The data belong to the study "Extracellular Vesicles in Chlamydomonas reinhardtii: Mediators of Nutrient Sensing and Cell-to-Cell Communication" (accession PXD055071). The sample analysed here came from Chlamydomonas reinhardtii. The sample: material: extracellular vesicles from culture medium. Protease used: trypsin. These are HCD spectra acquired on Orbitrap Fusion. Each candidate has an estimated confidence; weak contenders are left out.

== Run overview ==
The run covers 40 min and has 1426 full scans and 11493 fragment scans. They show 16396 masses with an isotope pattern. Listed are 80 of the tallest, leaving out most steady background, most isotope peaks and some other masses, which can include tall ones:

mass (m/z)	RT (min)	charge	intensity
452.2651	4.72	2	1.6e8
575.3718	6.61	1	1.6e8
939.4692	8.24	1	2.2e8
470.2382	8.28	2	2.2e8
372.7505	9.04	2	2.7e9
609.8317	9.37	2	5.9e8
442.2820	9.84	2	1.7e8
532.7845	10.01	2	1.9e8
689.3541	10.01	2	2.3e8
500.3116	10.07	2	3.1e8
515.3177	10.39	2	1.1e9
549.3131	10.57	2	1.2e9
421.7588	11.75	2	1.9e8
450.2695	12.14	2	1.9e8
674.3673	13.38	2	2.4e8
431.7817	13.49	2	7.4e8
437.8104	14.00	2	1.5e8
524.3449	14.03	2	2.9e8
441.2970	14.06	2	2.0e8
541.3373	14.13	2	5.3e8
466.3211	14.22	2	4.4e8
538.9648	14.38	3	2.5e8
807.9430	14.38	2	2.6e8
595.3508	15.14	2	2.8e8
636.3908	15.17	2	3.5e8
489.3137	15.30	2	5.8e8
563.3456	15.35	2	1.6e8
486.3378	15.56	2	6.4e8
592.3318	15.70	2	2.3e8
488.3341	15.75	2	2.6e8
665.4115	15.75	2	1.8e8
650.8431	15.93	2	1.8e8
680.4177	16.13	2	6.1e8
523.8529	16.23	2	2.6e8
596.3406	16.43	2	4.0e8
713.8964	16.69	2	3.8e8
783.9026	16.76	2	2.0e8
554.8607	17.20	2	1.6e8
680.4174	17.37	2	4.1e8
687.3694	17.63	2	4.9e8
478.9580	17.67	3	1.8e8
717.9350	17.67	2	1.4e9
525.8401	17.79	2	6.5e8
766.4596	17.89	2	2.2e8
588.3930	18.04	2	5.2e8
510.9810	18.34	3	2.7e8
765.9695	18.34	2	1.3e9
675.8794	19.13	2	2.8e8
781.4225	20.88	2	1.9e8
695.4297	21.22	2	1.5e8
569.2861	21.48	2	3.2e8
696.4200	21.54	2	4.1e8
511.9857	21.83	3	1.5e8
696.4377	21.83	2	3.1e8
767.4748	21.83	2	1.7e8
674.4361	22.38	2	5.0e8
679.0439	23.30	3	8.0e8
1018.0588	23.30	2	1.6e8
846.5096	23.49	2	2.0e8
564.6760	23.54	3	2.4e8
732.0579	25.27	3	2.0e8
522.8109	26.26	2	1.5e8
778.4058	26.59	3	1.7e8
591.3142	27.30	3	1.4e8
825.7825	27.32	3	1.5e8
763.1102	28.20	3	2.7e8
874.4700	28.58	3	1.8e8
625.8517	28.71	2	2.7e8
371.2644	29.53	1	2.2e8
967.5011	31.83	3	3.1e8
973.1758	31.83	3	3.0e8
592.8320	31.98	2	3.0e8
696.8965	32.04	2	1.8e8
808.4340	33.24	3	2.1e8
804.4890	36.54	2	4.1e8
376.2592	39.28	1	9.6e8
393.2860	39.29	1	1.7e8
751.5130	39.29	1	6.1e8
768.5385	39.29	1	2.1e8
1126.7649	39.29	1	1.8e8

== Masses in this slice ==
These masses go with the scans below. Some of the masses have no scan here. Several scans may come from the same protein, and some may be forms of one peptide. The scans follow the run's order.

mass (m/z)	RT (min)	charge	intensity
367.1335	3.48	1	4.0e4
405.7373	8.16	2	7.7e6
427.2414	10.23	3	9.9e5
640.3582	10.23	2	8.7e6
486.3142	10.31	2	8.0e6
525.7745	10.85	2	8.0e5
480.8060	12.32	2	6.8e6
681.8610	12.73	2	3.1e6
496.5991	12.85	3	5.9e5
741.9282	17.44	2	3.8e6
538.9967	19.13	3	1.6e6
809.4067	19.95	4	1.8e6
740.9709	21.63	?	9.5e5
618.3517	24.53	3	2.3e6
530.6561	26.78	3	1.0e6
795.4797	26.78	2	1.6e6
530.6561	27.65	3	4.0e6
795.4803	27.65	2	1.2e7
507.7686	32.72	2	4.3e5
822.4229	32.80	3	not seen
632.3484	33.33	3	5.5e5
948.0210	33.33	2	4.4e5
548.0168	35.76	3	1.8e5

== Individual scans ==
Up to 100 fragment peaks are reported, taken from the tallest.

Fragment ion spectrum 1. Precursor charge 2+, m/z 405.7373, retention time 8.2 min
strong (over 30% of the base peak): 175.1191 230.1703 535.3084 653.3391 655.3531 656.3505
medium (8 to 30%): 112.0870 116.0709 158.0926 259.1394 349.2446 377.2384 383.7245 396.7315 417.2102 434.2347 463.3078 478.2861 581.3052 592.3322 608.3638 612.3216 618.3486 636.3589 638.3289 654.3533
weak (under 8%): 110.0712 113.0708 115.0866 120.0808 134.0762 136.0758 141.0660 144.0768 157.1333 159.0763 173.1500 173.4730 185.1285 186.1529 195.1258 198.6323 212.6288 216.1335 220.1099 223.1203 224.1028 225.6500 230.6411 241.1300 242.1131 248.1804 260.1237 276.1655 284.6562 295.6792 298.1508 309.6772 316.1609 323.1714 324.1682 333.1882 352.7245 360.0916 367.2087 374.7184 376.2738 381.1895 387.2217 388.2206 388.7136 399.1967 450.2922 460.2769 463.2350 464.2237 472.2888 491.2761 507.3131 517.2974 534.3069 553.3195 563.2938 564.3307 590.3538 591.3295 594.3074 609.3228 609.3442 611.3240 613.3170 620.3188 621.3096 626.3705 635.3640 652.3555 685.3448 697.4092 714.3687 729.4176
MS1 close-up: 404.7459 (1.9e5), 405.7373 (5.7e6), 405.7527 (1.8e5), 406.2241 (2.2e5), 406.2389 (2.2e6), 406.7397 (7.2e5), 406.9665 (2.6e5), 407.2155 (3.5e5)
Best match: unidentified

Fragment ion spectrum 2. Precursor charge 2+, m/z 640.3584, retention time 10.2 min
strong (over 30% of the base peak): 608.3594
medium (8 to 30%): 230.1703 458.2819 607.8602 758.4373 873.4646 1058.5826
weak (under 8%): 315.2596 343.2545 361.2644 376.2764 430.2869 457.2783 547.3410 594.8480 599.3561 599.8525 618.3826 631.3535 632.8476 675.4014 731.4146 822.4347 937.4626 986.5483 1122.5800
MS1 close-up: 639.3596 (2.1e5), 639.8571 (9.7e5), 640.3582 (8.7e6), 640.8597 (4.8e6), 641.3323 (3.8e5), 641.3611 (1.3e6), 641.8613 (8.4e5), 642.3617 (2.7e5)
Best match: [TMT6plex]-IN[Deamidated]M[Oxidation]GAGNK[TMT6plex]
Match confidence: 99%
Competing matches: none in contention
Labelled peaks: [(376.2764, "y1"), (547.3410, "y3"), (618.3826, "y4"), (675.4014, "y5"), (822.4347, "y6"), (937.4626, "y7"), (343.2545, "b1"), (458.2819, "b2"), (758.4373, "y6-CH4SO"), (873.4646, "y7-CH4SO"), (315.2596, "a1"), (430.2869, "a2"), (608.3594, "precursor-CH4SO^2+"), (631.3535, "precursor-H2O^2+"), (230.1703, "whole tag")]

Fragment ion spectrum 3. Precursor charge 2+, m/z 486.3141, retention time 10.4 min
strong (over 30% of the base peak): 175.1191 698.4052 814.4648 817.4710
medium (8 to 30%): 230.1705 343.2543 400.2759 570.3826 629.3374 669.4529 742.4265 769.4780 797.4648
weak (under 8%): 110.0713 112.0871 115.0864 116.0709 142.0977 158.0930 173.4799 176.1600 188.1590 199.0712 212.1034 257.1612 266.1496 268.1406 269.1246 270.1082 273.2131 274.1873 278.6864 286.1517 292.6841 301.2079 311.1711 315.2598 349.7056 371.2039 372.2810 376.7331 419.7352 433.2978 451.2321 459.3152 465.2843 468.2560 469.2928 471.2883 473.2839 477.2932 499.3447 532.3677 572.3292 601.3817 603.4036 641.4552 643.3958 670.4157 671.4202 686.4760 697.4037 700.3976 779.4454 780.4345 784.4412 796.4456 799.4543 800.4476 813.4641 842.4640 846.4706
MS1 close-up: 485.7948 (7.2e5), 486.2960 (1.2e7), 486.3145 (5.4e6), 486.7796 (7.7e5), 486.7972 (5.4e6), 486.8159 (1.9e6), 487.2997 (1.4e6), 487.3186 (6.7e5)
Best match: [TMT6plex]-AVVAVQR
Match confidence: 70%
Competing matches: none in contention
Labelled peaks: [(175.1191, "y1"), (473.2839, "y4"), (671.4202, "y6"), (301.2079, "b1"), (400.2759, "b2"), (499.3447, "b3"), (570.3826, "b4"), (669.4529, "b5"), (158.0930, "y1-NH3"), (286.1517, "y2-NH3"), (273.2131, "a1"), (372.2810, "a2"), (641.4552, "a5"), (112.0871, "immonium R-NH3"), (230.1705, "whole tag")]

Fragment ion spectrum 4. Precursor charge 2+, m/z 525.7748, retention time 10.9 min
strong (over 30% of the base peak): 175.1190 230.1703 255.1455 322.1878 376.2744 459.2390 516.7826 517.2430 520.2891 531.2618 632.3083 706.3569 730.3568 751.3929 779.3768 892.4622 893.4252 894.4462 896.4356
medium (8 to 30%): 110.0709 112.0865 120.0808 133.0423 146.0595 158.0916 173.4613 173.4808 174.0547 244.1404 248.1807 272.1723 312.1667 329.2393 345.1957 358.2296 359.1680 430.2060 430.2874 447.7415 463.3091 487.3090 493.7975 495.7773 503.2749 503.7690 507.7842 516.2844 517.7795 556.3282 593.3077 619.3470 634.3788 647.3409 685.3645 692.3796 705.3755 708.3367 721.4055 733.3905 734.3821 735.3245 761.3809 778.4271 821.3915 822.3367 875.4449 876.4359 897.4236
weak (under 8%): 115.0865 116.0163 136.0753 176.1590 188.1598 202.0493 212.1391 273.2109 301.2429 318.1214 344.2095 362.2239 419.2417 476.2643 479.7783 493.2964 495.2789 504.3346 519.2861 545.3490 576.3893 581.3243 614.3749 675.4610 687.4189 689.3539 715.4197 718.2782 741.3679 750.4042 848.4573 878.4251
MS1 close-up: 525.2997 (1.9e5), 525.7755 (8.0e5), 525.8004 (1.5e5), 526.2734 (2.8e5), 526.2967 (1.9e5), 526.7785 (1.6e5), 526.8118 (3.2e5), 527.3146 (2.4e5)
Best match: [TMT6plex]-DADTFPR
Match confidence: 50%
Competing matches: none in contention
Labelled peaks: [(175.1190, "y1"), (272.1723, "y2"), (419.2417, "y3"), (520.2891, "y4"), (706.3569, "y6"), (345.1957, "b1"), (531.2618, "b3"), (632.3083, "b4"), (779.3768, "b5"), (876.4359, "b6"), (158.0916, "y1-NH3"), (255.1455, "y2-NH3"), (503.2749, "a3"), (112.0865, "immonium R-NH3"), (120.0808, "immonium F"), (230.1703, "whole tag")]

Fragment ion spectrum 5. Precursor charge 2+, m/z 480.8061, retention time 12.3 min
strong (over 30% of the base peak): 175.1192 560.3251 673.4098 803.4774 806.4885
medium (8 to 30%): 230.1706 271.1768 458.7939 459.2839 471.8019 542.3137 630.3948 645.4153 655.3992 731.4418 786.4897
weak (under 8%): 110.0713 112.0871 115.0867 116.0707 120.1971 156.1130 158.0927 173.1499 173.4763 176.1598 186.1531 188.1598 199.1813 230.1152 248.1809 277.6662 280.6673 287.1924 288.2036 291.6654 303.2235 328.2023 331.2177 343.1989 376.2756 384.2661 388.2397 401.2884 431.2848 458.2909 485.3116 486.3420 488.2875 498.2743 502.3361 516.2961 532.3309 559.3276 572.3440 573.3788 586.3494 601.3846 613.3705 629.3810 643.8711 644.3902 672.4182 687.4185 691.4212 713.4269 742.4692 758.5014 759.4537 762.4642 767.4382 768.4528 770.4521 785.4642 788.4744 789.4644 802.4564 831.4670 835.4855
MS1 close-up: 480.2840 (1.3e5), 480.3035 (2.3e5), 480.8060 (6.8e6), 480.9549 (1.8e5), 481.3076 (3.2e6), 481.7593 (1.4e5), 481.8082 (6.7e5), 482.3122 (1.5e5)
Best match: [TMT6plex]-TGATLIR
Match confidence: 99%
Competing matches: none in contention
Labelled peaks: [(175.1192, "y1"), (288.2036, "y2"), (401.2884, "y3"), (502.3361, "y4"), (573.3788, "y5"), (287.1924, "y5^2+"), (630.3948, "y6"), (331.2177, "b1"), (388.2397, "b2"), (560.3251, "b4"), (673.4098, "b5"), (786.4897, "b6"), (158.0927, "y1-NH3"), (271.1768, "y2-NH3"), (485.3116, "y4-NH3"), (613.3705, "y6-NH3"), (542.3137, "b4-H2O"), (655.3992, "b5-H2O"), (303.2235, "a1"), (431.2848, "a3"), (532.3309, "a4"), (645.4153, "a5"), (758.5014, "a6"), (471.8019, "precursor-H2O^2+"), (230.1152, "int GAT"), (343.1989, "int GATL"), (112.0871, "immonium R-NH3"), (230.1706, "whole tag")]

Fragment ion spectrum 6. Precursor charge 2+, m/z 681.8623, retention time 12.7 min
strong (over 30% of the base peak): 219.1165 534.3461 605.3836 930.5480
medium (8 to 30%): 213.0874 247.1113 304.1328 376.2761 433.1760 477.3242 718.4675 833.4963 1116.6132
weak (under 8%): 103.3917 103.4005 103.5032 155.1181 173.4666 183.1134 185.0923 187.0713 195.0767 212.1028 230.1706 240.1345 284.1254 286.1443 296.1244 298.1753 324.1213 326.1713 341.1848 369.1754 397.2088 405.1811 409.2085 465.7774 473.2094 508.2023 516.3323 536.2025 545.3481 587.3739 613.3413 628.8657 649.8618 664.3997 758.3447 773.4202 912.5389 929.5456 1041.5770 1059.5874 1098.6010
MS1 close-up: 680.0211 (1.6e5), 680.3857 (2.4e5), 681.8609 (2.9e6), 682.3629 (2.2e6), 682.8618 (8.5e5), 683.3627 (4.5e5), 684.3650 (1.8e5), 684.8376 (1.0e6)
Best match: M[Oxidation]VGEPDIAGTK[TMT6plex]
Match confidence: 99%
Competing matches: none in contention
Labelled peaks: [(376.2761, "y1"), (477.3242, "y2"), (534.3461, "y3"), (605.3836, "y4"), (718.4675, "y5"), (833.4963, "y6"), (930.5480, "y7"), (465.7774, "y7^2+"), (1059.5874, "y8"), (1116.6132, "y9"), (247.1113, "b2"), (304.1328, "b3"), (433.1760, "b4"), (758.3447, "b7"), (516.3323, "y3-H2O"), (587.3739, "y4-H2O"), (912.5389, "y7-H2O"), (1041.5770, "y8-H2O"), (1098.6010, "y9-H2O"), (183.1134, "b2-CH4SO"), (240.1345, "b3-CH4SO"), (369.1754, "b4-CH4SO"), (219.1165, "a2"), (405.1811, "a4"), (649.8618, "precursor-CH4SO^2+"), (185.0923, "int PD-CO"), (187.0713, "int GE"), (213.0874, "int PD"), (284.1254, "int GEP"), (326.1713, "int PDI"), (397.2088, "int PDIA"), (230.1706, "whole tag")]

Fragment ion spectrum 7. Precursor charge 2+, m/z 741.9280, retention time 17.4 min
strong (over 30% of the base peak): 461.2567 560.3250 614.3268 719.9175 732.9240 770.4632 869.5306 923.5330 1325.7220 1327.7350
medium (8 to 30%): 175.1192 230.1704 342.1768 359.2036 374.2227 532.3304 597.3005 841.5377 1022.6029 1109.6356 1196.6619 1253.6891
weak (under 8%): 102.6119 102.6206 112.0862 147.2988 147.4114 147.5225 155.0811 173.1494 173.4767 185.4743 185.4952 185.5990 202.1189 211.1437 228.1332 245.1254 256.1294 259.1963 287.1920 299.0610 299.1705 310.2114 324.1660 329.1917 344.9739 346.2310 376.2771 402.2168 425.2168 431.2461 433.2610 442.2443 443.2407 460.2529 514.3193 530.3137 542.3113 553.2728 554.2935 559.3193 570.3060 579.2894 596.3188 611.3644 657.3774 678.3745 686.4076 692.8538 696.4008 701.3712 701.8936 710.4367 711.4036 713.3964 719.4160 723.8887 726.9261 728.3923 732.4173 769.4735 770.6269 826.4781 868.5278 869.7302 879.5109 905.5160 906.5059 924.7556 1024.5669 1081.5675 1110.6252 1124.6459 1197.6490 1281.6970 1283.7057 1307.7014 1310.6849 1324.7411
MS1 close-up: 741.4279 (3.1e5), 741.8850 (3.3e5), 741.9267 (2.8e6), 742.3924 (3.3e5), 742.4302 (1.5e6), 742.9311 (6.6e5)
Best match: [TMT6plex]-GSSVPLVPGTPSR
Match confidence: 99%
Competing matches: none in contention
Labelled peaks: [(175.1192, "y1"), (359.2036, "y3"), (460.2529, "y4"), (614.3268, "y6"), (713.3964, "y7"), (826.4781, "y8"), (923.5330, "y9"), (1022.6029, "y10"), (1109.6356, "y11"), (1196.6619, "y12"), (287.1920, "b1"), (374.2227, "b2"), (461.2567, "b3"), (560.3250, "b4"), (657.3774, "b5"), (770.4632, "b6"), (869.5306, "b7"), (1124.6459, "b10"), (245.1254, "y2-NH3"), (342.1768, "y3-NH3"), (442.2443, "y4-H2O"), (596.3188, "y6-H2O"), (597.3005, "y6-NH3"), (905.5160, "y9-H2O"), (906.5059, "y9-NH3"), (443.2407, "b3-H2O"), (542.3113, "b4-H2O"), (259.1963, "a1"), (346.2310, "a2"), (433.2610, "a3"), (532.3304, "a4"), (841.5377, "a7"), (732.9240, "precursor-H2O^2+"), (155.0811, "int PG"), (211.1437, "int PL"), (256.1294, "int PGT"), (310.2114, "int VPL"), (112.0862, "immonium R-NH3"), (230.1704, "whole tag")]

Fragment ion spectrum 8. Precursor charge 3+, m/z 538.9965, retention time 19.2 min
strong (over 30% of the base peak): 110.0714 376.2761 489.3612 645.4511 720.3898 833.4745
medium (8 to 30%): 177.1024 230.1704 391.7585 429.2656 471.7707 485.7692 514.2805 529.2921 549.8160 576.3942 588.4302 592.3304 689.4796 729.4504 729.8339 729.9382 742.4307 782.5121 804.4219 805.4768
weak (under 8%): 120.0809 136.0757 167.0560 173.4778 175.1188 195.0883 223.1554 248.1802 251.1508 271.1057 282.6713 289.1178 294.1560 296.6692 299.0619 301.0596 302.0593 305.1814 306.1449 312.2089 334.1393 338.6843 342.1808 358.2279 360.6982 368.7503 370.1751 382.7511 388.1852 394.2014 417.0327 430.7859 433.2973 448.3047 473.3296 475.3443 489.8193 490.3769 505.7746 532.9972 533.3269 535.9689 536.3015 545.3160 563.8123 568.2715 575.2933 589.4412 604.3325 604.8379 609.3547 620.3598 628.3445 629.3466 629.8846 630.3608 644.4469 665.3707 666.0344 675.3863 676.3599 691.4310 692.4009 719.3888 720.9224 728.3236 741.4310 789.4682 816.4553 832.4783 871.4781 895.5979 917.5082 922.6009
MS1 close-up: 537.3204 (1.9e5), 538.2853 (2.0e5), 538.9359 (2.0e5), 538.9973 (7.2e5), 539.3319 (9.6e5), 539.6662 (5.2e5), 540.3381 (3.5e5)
Best match: [TMT6plex]-QAYQLHGVLK[TMT6plex]
Match confidence: 99%
Competing matches: none in contention
Labelled peaks: [(376.2761, "y1"), (489.3612, "y2"), (588.4302, "y3"), (645.4511, "y4"), (782.5121, "y5"), (391.7585, "y5^2+"), (895.5979, "y6"), (448.3047, "y6^2+"), (358.2279, "b1"), (429.2656, "b2"), (592.3304, "b3"), (720.3898, "b4"), (833.4745, "b5"), (485.7692, "b6^2+"), (514.2805, "b7^2+"), (563.8123, "b8^2+"), (620.3598, "b9^2+"), (805.4768, "a5"), (532.9972, "precursor-H2O^3+"), (533.3269, "precursor-NH3^3+"), (195.0883, "int HG"), (223.1554, "int LH-CO"), (251.1508, "int LH"), (294.1560, "int HGV"), (110.0714, "immonium H"), (136.0757, "immonium Y"), (230.1704, "whole tag")]

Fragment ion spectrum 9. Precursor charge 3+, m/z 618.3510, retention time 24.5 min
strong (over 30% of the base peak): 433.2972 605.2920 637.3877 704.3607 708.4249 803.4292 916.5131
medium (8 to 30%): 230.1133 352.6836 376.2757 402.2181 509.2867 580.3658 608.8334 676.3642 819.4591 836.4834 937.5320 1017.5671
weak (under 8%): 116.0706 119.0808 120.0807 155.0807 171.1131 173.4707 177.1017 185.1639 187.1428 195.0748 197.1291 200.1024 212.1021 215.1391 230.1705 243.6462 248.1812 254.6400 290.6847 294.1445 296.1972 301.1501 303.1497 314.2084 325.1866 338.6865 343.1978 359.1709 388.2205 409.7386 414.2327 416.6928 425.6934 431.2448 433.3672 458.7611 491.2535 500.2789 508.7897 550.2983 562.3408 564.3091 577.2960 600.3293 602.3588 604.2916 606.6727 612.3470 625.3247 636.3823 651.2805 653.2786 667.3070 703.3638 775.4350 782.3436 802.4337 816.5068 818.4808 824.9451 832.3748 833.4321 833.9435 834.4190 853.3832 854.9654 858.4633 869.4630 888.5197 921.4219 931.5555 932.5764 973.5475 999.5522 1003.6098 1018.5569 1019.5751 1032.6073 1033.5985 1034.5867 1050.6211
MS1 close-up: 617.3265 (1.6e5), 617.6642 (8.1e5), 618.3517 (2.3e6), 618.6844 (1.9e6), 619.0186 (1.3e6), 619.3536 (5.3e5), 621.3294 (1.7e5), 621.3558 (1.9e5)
Best match: VGIPDLIQTLVMMPAVR
Match confidence: 45%
Competing matches: none in contention
Labelled peaks: [(704.3607, "y6"), (352.6836, "y6^2+"), (803.4292, "y7"), (402.2181, "y7^2+"), (916.5131, "y8"), (458.7611, "y8^2+"), (1017.5671, "y9"), (509.2867, "y9^2+"), (708.4249, "b7"), (836.4834, "b8"), (937.5320, "b9"), (1050.6211, "b10"), (999.5522, "y9-H2O"), (500.2789, "y9-H2O^2+"), (564.3091, "y10-H2O^2+"), (818.4808, "b8-H2O"), (819.4591, "b8-NH3"), (1032.6073, "b10-H2O"), (1033.5985, "b10-NH3"), (612.3470, "precursor-H2O^3+"), (171.1131, "int GI"), (187.1428, "int TL-CO"), (197.1291, "int TL-H2O"), (212.1021, "int QT-H2O"), (215.1391, "int TL"), (230.1133, "int QT"), (296.1972, "int TLV-H2O"), (314.2084, "int TLV"), (325.1866, "int IQT-H2O"), (343.1978, "int IQT")]

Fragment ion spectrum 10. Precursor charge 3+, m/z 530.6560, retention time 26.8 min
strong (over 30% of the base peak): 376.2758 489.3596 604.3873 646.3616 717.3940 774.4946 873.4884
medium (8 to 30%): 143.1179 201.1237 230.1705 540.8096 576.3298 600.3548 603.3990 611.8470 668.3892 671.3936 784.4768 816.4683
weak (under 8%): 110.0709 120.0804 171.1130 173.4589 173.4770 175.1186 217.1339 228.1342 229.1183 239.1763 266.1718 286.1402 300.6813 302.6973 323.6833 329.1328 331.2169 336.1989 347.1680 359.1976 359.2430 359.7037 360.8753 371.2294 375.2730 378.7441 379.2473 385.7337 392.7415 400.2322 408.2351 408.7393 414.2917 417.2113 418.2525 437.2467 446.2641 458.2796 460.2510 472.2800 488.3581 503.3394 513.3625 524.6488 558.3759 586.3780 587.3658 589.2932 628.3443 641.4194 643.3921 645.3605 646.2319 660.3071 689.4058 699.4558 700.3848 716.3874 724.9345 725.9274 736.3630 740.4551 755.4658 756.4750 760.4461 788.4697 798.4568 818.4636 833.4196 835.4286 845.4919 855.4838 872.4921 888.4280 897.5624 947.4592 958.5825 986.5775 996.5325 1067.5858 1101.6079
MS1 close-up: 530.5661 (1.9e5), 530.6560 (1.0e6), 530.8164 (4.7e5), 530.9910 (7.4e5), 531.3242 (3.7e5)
Best match: [TMT6plex]-TSIDAVGLN[Deamidated]LK[TMT6plex]
Match confidence: 99%
Competing matches: none in contention
Labelled peaks: [(376.2758, "y1"), (489.3596, "y2"), (604.3873, "y3"), (302.6973, "y3^2+"), (359.2430, "y4^2+"), (774.4946, "y5"), (331.2169, "b1"), (418.2525, "b2"), (646.3616, "b4"), (717.3940, "b5"), (816.4683, "b6"), (873.4884, "b7"), (986.5775, "b8"), (1101.6079, "b9"), (586.3780, "y3-H2O"), (587.3658, "y3-NH3"), (699.4558, "y4-H2O"), (628.3443, "b4-H2O"), (798.4568, "b6-H2O"), (855.4838, "b7-H2O"), (503.3394, "a3"), (689.4058, "a5"), (788.4697, "a6"), (845.4919, "a7"), (958.5825, "a8"), (524.6488, "precursor-H2O^3+"), (143.1179, "int AV-CO"), (171.1130, "int AV"), (201.1237, "int SI"), (228.1342, "int AVG"), (229.1183, "int ID"), (286.1402, "int DAV"), (230.1705, "whole tag")]

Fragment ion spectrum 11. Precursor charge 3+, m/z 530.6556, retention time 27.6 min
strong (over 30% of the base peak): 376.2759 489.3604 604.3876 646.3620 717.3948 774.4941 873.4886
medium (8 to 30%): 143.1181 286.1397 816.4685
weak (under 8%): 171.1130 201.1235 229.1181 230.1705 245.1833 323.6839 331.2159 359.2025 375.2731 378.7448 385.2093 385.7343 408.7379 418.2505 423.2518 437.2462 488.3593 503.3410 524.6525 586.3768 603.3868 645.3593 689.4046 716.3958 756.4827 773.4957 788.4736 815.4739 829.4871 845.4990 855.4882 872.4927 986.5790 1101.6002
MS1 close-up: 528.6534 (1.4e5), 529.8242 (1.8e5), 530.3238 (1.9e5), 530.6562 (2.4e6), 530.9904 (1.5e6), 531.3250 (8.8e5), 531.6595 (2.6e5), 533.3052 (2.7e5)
Same precursor as scan 10. Recurring here: scan 10's b6, b7, b8, b9, y1, y2, y3 and y5.
Best match: [TMT6plex]-TSIDAVGLN[Deamidated]LK[TMT6plex]
Match confidence: 99%
Competing matches: none in contention
Labelled peaks: [(376.2759, "y1"), (489.3604, "y2"), (245.1833, "y2^2+"), (604.3876, "y3"), (774.4941, "y5"), (331.2159, "b1"), (418.2505, "b2"), (646.3620, "b4"), (717.3948, "b5"), (816.4685, "b6"), (873.4886, "b7"), (986.5790, "b8"), (1101.6002, "b9"), (586.3768, "y3-H2O"), (503.3410, "a3"), (689.4046, "a5"), (788.4736, "a6"), (845.4990, "a7"), (524.6525, "precursor-H2O^3+"), (143.1181, "int AV-CO"), (171.1130, "int AV"), (201.1235, "int SI"), (229.1181, "int ID"), (286.1397, "int DAV"), (385.2093, "int VGLN[Deamidated]"), (230.1705, "whole tag")]

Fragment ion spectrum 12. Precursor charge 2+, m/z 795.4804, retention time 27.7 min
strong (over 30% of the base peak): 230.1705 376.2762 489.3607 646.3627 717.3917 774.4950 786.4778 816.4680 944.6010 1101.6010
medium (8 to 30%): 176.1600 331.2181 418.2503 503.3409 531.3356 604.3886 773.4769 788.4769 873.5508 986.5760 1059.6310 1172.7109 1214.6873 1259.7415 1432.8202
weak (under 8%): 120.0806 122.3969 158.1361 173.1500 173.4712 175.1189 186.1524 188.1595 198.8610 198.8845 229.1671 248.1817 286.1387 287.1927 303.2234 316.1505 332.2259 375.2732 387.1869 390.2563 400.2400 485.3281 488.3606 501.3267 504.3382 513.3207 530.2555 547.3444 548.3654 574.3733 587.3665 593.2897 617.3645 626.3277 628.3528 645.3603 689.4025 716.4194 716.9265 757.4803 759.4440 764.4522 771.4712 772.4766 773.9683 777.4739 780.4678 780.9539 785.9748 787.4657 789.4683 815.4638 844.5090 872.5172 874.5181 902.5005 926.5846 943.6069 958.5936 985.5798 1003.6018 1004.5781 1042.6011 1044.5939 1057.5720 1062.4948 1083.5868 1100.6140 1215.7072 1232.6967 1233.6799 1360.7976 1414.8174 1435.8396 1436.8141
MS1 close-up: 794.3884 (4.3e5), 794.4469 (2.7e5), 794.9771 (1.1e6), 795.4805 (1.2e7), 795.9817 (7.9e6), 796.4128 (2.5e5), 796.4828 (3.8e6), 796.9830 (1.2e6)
Same neutral mass as scan 10, at another charge. The peaks in common include scan 10's b4, b6, b8, b9, y1, y2, y3 and y5.
Best match: [TMT6plex]-TSIDAVGLN[Deamidated]LK[TMT6plex]
Match confidence: 99%
Competing matches: none in contention
Labelled peaks: [(376.2762, "y1"), (489.3607, "y2"), (604.3886, "y3"), (774.4950, "y5"), (944.6010, "y7"), (1059.6310, "y8"), (1172.7109, "y9"), (1259.7415, "y10"), (331.2181, "b1"), (418.2503, "b2"), (531.3356, "b3"), (646.3627, "b4"), (816.4680, "b6"), (986.5760, "b8"), (1101.6010, "b9"), (1214.6873, "b10"), (587.3665, "y3-NH3"), (1042.6011, "y8-NH3"), (400.2400, "b2-H2O"), (513.3207, "b3-H2O"), (628.3528, "b4-H2O"), (1083.5868, "b9-H2O"), (303.2234, "a1"), (390.2563, "a2"), (503.3409, "a3"), (788.4769, "a6"), (786.4778, "precursor-H2O^2+"), (286.1387, "int DAV"), (316.1505, "int SID"), (387.1869, "int SIDA"), (230.1705, "whole tag")]

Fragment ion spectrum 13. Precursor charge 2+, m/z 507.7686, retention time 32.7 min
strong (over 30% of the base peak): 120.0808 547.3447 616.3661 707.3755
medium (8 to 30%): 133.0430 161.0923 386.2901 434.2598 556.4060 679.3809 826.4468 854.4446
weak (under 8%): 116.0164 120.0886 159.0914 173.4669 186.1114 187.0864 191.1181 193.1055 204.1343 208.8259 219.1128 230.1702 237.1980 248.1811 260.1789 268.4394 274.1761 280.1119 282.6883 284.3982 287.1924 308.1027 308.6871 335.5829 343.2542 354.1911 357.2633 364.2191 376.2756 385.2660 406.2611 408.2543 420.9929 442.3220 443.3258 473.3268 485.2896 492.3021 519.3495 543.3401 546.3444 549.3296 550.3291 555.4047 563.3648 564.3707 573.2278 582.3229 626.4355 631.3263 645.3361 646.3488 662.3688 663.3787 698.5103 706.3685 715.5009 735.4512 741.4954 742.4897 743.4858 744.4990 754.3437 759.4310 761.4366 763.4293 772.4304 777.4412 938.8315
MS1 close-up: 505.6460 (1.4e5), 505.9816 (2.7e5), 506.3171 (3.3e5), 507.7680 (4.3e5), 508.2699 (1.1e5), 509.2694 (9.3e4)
Best match: [TMT6plex]-GFLC[Carbamidomethyl]FAA
Match confidence: 30%
Competing matches: none in contention
Labelled peaks: [(161.0923, "y2"), (287.1924, "b1"), (434.2598, "b2"), (547.3447, "b3"), (707.3755, "b4"), (854.4446, "b5"), (406.2611, "a2"), (519.3495, "a3"), (679.3809, "a4"), (826.4468, "a5"), (191.1181, "int FA-CO"), (219.1128, "int FA"), (120.0808, "immonium F"), (133.0430, "immonium C(cam)"), (230.1702, "whole tag")]

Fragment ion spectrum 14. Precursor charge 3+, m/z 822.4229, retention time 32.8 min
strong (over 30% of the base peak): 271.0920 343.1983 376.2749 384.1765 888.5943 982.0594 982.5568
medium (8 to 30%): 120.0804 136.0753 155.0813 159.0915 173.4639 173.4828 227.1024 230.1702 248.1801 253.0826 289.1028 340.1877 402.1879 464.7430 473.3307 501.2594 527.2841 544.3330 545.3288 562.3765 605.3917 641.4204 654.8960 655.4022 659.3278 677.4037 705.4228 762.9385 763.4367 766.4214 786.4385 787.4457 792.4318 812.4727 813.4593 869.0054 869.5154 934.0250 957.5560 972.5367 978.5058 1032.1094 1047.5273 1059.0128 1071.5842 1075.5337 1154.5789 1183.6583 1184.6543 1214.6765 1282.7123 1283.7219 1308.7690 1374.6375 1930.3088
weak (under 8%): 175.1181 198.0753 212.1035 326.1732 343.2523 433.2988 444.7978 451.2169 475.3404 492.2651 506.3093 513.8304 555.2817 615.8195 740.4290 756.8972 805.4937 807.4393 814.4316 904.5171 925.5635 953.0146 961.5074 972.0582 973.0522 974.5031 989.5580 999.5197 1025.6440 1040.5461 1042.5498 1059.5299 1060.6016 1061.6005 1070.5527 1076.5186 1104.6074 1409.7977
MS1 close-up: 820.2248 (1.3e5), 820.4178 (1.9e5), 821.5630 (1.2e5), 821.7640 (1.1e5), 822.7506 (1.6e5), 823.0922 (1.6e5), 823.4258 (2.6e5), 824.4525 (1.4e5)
Best match: [TMT6plex]-IYSFNEGNYGLWDDSVK[TMT6plex]
Match confidence: 90%
Competing matches: none in contention
Labelled peaks: [(376.2749, "y1"), (475.3404, "y2"), (562.3765, "y3"), (677.4037, "y4"), (792.4318, "y5"), (978.5058, "y6"), (343.2523, "b1"), (506.3093, "b2"), (740.4290, "b4"), (1154.5789, "b8"), (1374.6375, "b10"), (120.0804, "immonium F"), (136.0753, "immonium Y"), (159.0915, "immonium W"), (230.1702, "whole tag")]

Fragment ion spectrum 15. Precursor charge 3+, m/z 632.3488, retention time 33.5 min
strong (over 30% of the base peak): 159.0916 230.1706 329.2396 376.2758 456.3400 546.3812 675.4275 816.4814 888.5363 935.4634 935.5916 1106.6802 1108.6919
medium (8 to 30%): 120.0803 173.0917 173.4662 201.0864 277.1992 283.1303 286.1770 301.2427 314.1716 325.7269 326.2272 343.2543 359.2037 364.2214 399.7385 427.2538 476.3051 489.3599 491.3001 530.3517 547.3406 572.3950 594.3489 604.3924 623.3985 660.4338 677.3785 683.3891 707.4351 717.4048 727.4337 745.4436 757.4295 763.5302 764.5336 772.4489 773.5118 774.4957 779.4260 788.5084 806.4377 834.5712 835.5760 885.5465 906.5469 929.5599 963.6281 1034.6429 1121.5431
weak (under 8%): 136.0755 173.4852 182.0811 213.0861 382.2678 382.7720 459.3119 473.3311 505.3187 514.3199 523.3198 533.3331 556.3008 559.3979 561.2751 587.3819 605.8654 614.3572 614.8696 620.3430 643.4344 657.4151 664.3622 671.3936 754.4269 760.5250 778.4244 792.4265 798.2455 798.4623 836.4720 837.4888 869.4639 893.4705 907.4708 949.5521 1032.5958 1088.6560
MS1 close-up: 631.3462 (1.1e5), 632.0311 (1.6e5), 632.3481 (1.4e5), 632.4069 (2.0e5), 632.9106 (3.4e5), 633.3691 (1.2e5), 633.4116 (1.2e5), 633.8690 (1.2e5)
Best match: [TMT6plex]-GLNYEEWVEGLK[TMT6plex]
Match confidence: 98%
Competing matches: none in contention
Labelled peaks: [(376.2758, "y1"), (489.3599, "y2"), (546.3812, "y3"), (675.4275, "y4"), (774.4957, "y5"), (514.3199, "b3"), (677.3785, "b4"), (806.4377, "b5"), (935.4634, "b6"), (1121.5431, "b7"), (657.4151, "y4-H2O"), (382.2678, "b2-H2O"), (778.4244, "a5"), (907.4708, "a6"), (136.0755, "immonium Y"), (159.0916, "immonium W"), (230.1706, "whole tag")]

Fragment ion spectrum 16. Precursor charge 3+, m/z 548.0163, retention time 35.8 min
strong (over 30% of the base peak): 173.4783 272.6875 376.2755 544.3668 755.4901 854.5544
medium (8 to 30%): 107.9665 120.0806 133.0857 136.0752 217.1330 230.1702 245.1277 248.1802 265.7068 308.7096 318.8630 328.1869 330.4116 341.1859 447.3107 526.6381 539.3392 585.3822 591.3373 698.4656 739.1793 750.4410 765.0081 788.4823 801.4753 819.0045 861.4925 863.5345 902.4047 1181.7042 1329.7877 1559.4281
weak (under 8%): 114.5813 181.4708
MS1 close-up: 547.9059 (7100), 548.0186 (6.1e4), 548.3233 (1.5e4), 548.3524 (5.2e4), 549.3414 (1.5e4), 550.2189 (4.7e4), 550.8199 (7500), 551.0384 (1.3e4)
Best match: [TMT6plex]-LLELGVPFPAK[TMT6plex]
Match confidence: 99%
Competing matches: none in contention
Labelled peaks: [(376.2755, "y1"), (447.3107, "y2"), (544.3668, "y3"), (272.6875, "y3^2+"), (788.4823, "y5"), (585.3822, "b3"), (698.4656, "b4"), (755.4901, "b5"), (854.5544, "b6"), (217.1330, "int PF-CO"), (245.1277, "int PF"), (120.0806, "immonium F"), (230.1702, "whole tag")]

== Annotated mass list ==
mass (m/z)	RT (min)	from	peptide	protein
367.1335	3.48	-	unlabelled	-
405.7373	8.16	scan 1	unlabelled	-
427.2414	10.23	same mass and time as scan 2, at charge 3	[TMT6plex]-IN[Deamidated]M[Oxidation]GAGNK[TMT6plex]	GP1
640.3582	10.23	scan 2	[TMT6plex]-IN[Deamidated]M[Oxidation]GAGNK[TMT6plex]	GP1
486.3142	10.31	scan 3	[TMT6plex]-AVVAVQR (uncertain)	Uncharacterized protein (A0A2K3DGU2), if the peptide is right
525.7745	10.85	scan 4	[TMT6plex]-DADTFPR (uncertain)	a variant or close relative of Uncharacterized protein (A0A2K3DGU2), if the peptide is right
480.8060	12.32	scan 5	[TMT6plex]-TGATLIR	GP1
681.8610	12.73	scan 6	M[Oxidation]VGEPDIAGTK[TMT6plex]	GP1
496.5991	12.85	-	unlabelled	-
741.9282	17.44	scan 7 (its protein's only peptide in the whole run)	[TMT6plex]-GSSVPLVPGTPSR	Uncharacterized protein (A0A2K3CWV5) (rests on one peptide)
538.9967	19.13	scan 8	[TMT6plex]-QAYQLHGVLK[TMT6plex]	Uncharacterized protein (A0A2K3DGU2)
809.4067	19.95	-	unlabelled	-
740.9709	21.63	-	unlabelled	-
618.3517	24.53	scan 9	VGIPDLIQTLVMMPAVR (only a guess)	Hemerythrin-like domain-containing protein (A8HPF1), if the peptide is right
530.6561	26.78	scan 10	[TMT6plex]-TSIDAVGLN[Deamidated]LK[TMT6plex]	GP1
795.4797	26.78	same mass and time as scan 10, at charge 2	[TMT6plex]-TSIDAVGLN[Deamidated]LK[TMT6plex]	GP1
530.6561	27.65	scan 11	[TMT6plex]-TSIDAVGLN[Deamidated]LK[TMT6plex]	GP1
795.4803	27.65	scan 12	[TMT6plex]-TSIDAVGLN[Deamidated]LK[TMT6plex]	GP1
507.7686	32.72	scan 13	[TMT6plex]-GFLC[Carbamidomethyl]FAA (only a guess)	Hemerythrin-like domain-containing protein (A8HPF1), if the peptide is right
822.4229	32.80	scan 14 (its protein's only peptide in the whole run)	[TMT6plex]-IYSFNEGNYGLWDDSVK[TMT6plex]	fructose-bisphosphatase (A8IKQ0) (rests on one peptide)
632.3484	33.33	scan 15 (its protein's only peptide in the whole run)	[TMT6plex]-GLNYEEWVEGLK[TMT6plex]	PETH (rests on one peptide)
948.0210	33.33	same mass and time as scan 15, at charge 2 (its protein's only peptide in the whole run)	[TMT6plex]-GLNYEEWVEGLK[TMT6plex]	PETH (rests on one peptide)
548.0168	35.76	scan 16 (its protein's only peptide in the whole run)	[TMT6plex]-LLELGVPFPAK[TMT6plex]	Cytochrome c peroxidase, mitochondrial (A0A2K3DF40) (rests on one peptide)

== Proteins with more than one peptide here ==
- Scans 2, 5, 6, 10, 11 and 12: 4 peptides of Vegetative cell wall protein gp1 (GP1, Q9FPQ6). These scans cover residues 411-421, 481-487, 534-541 and 545-555 of its 555 residues.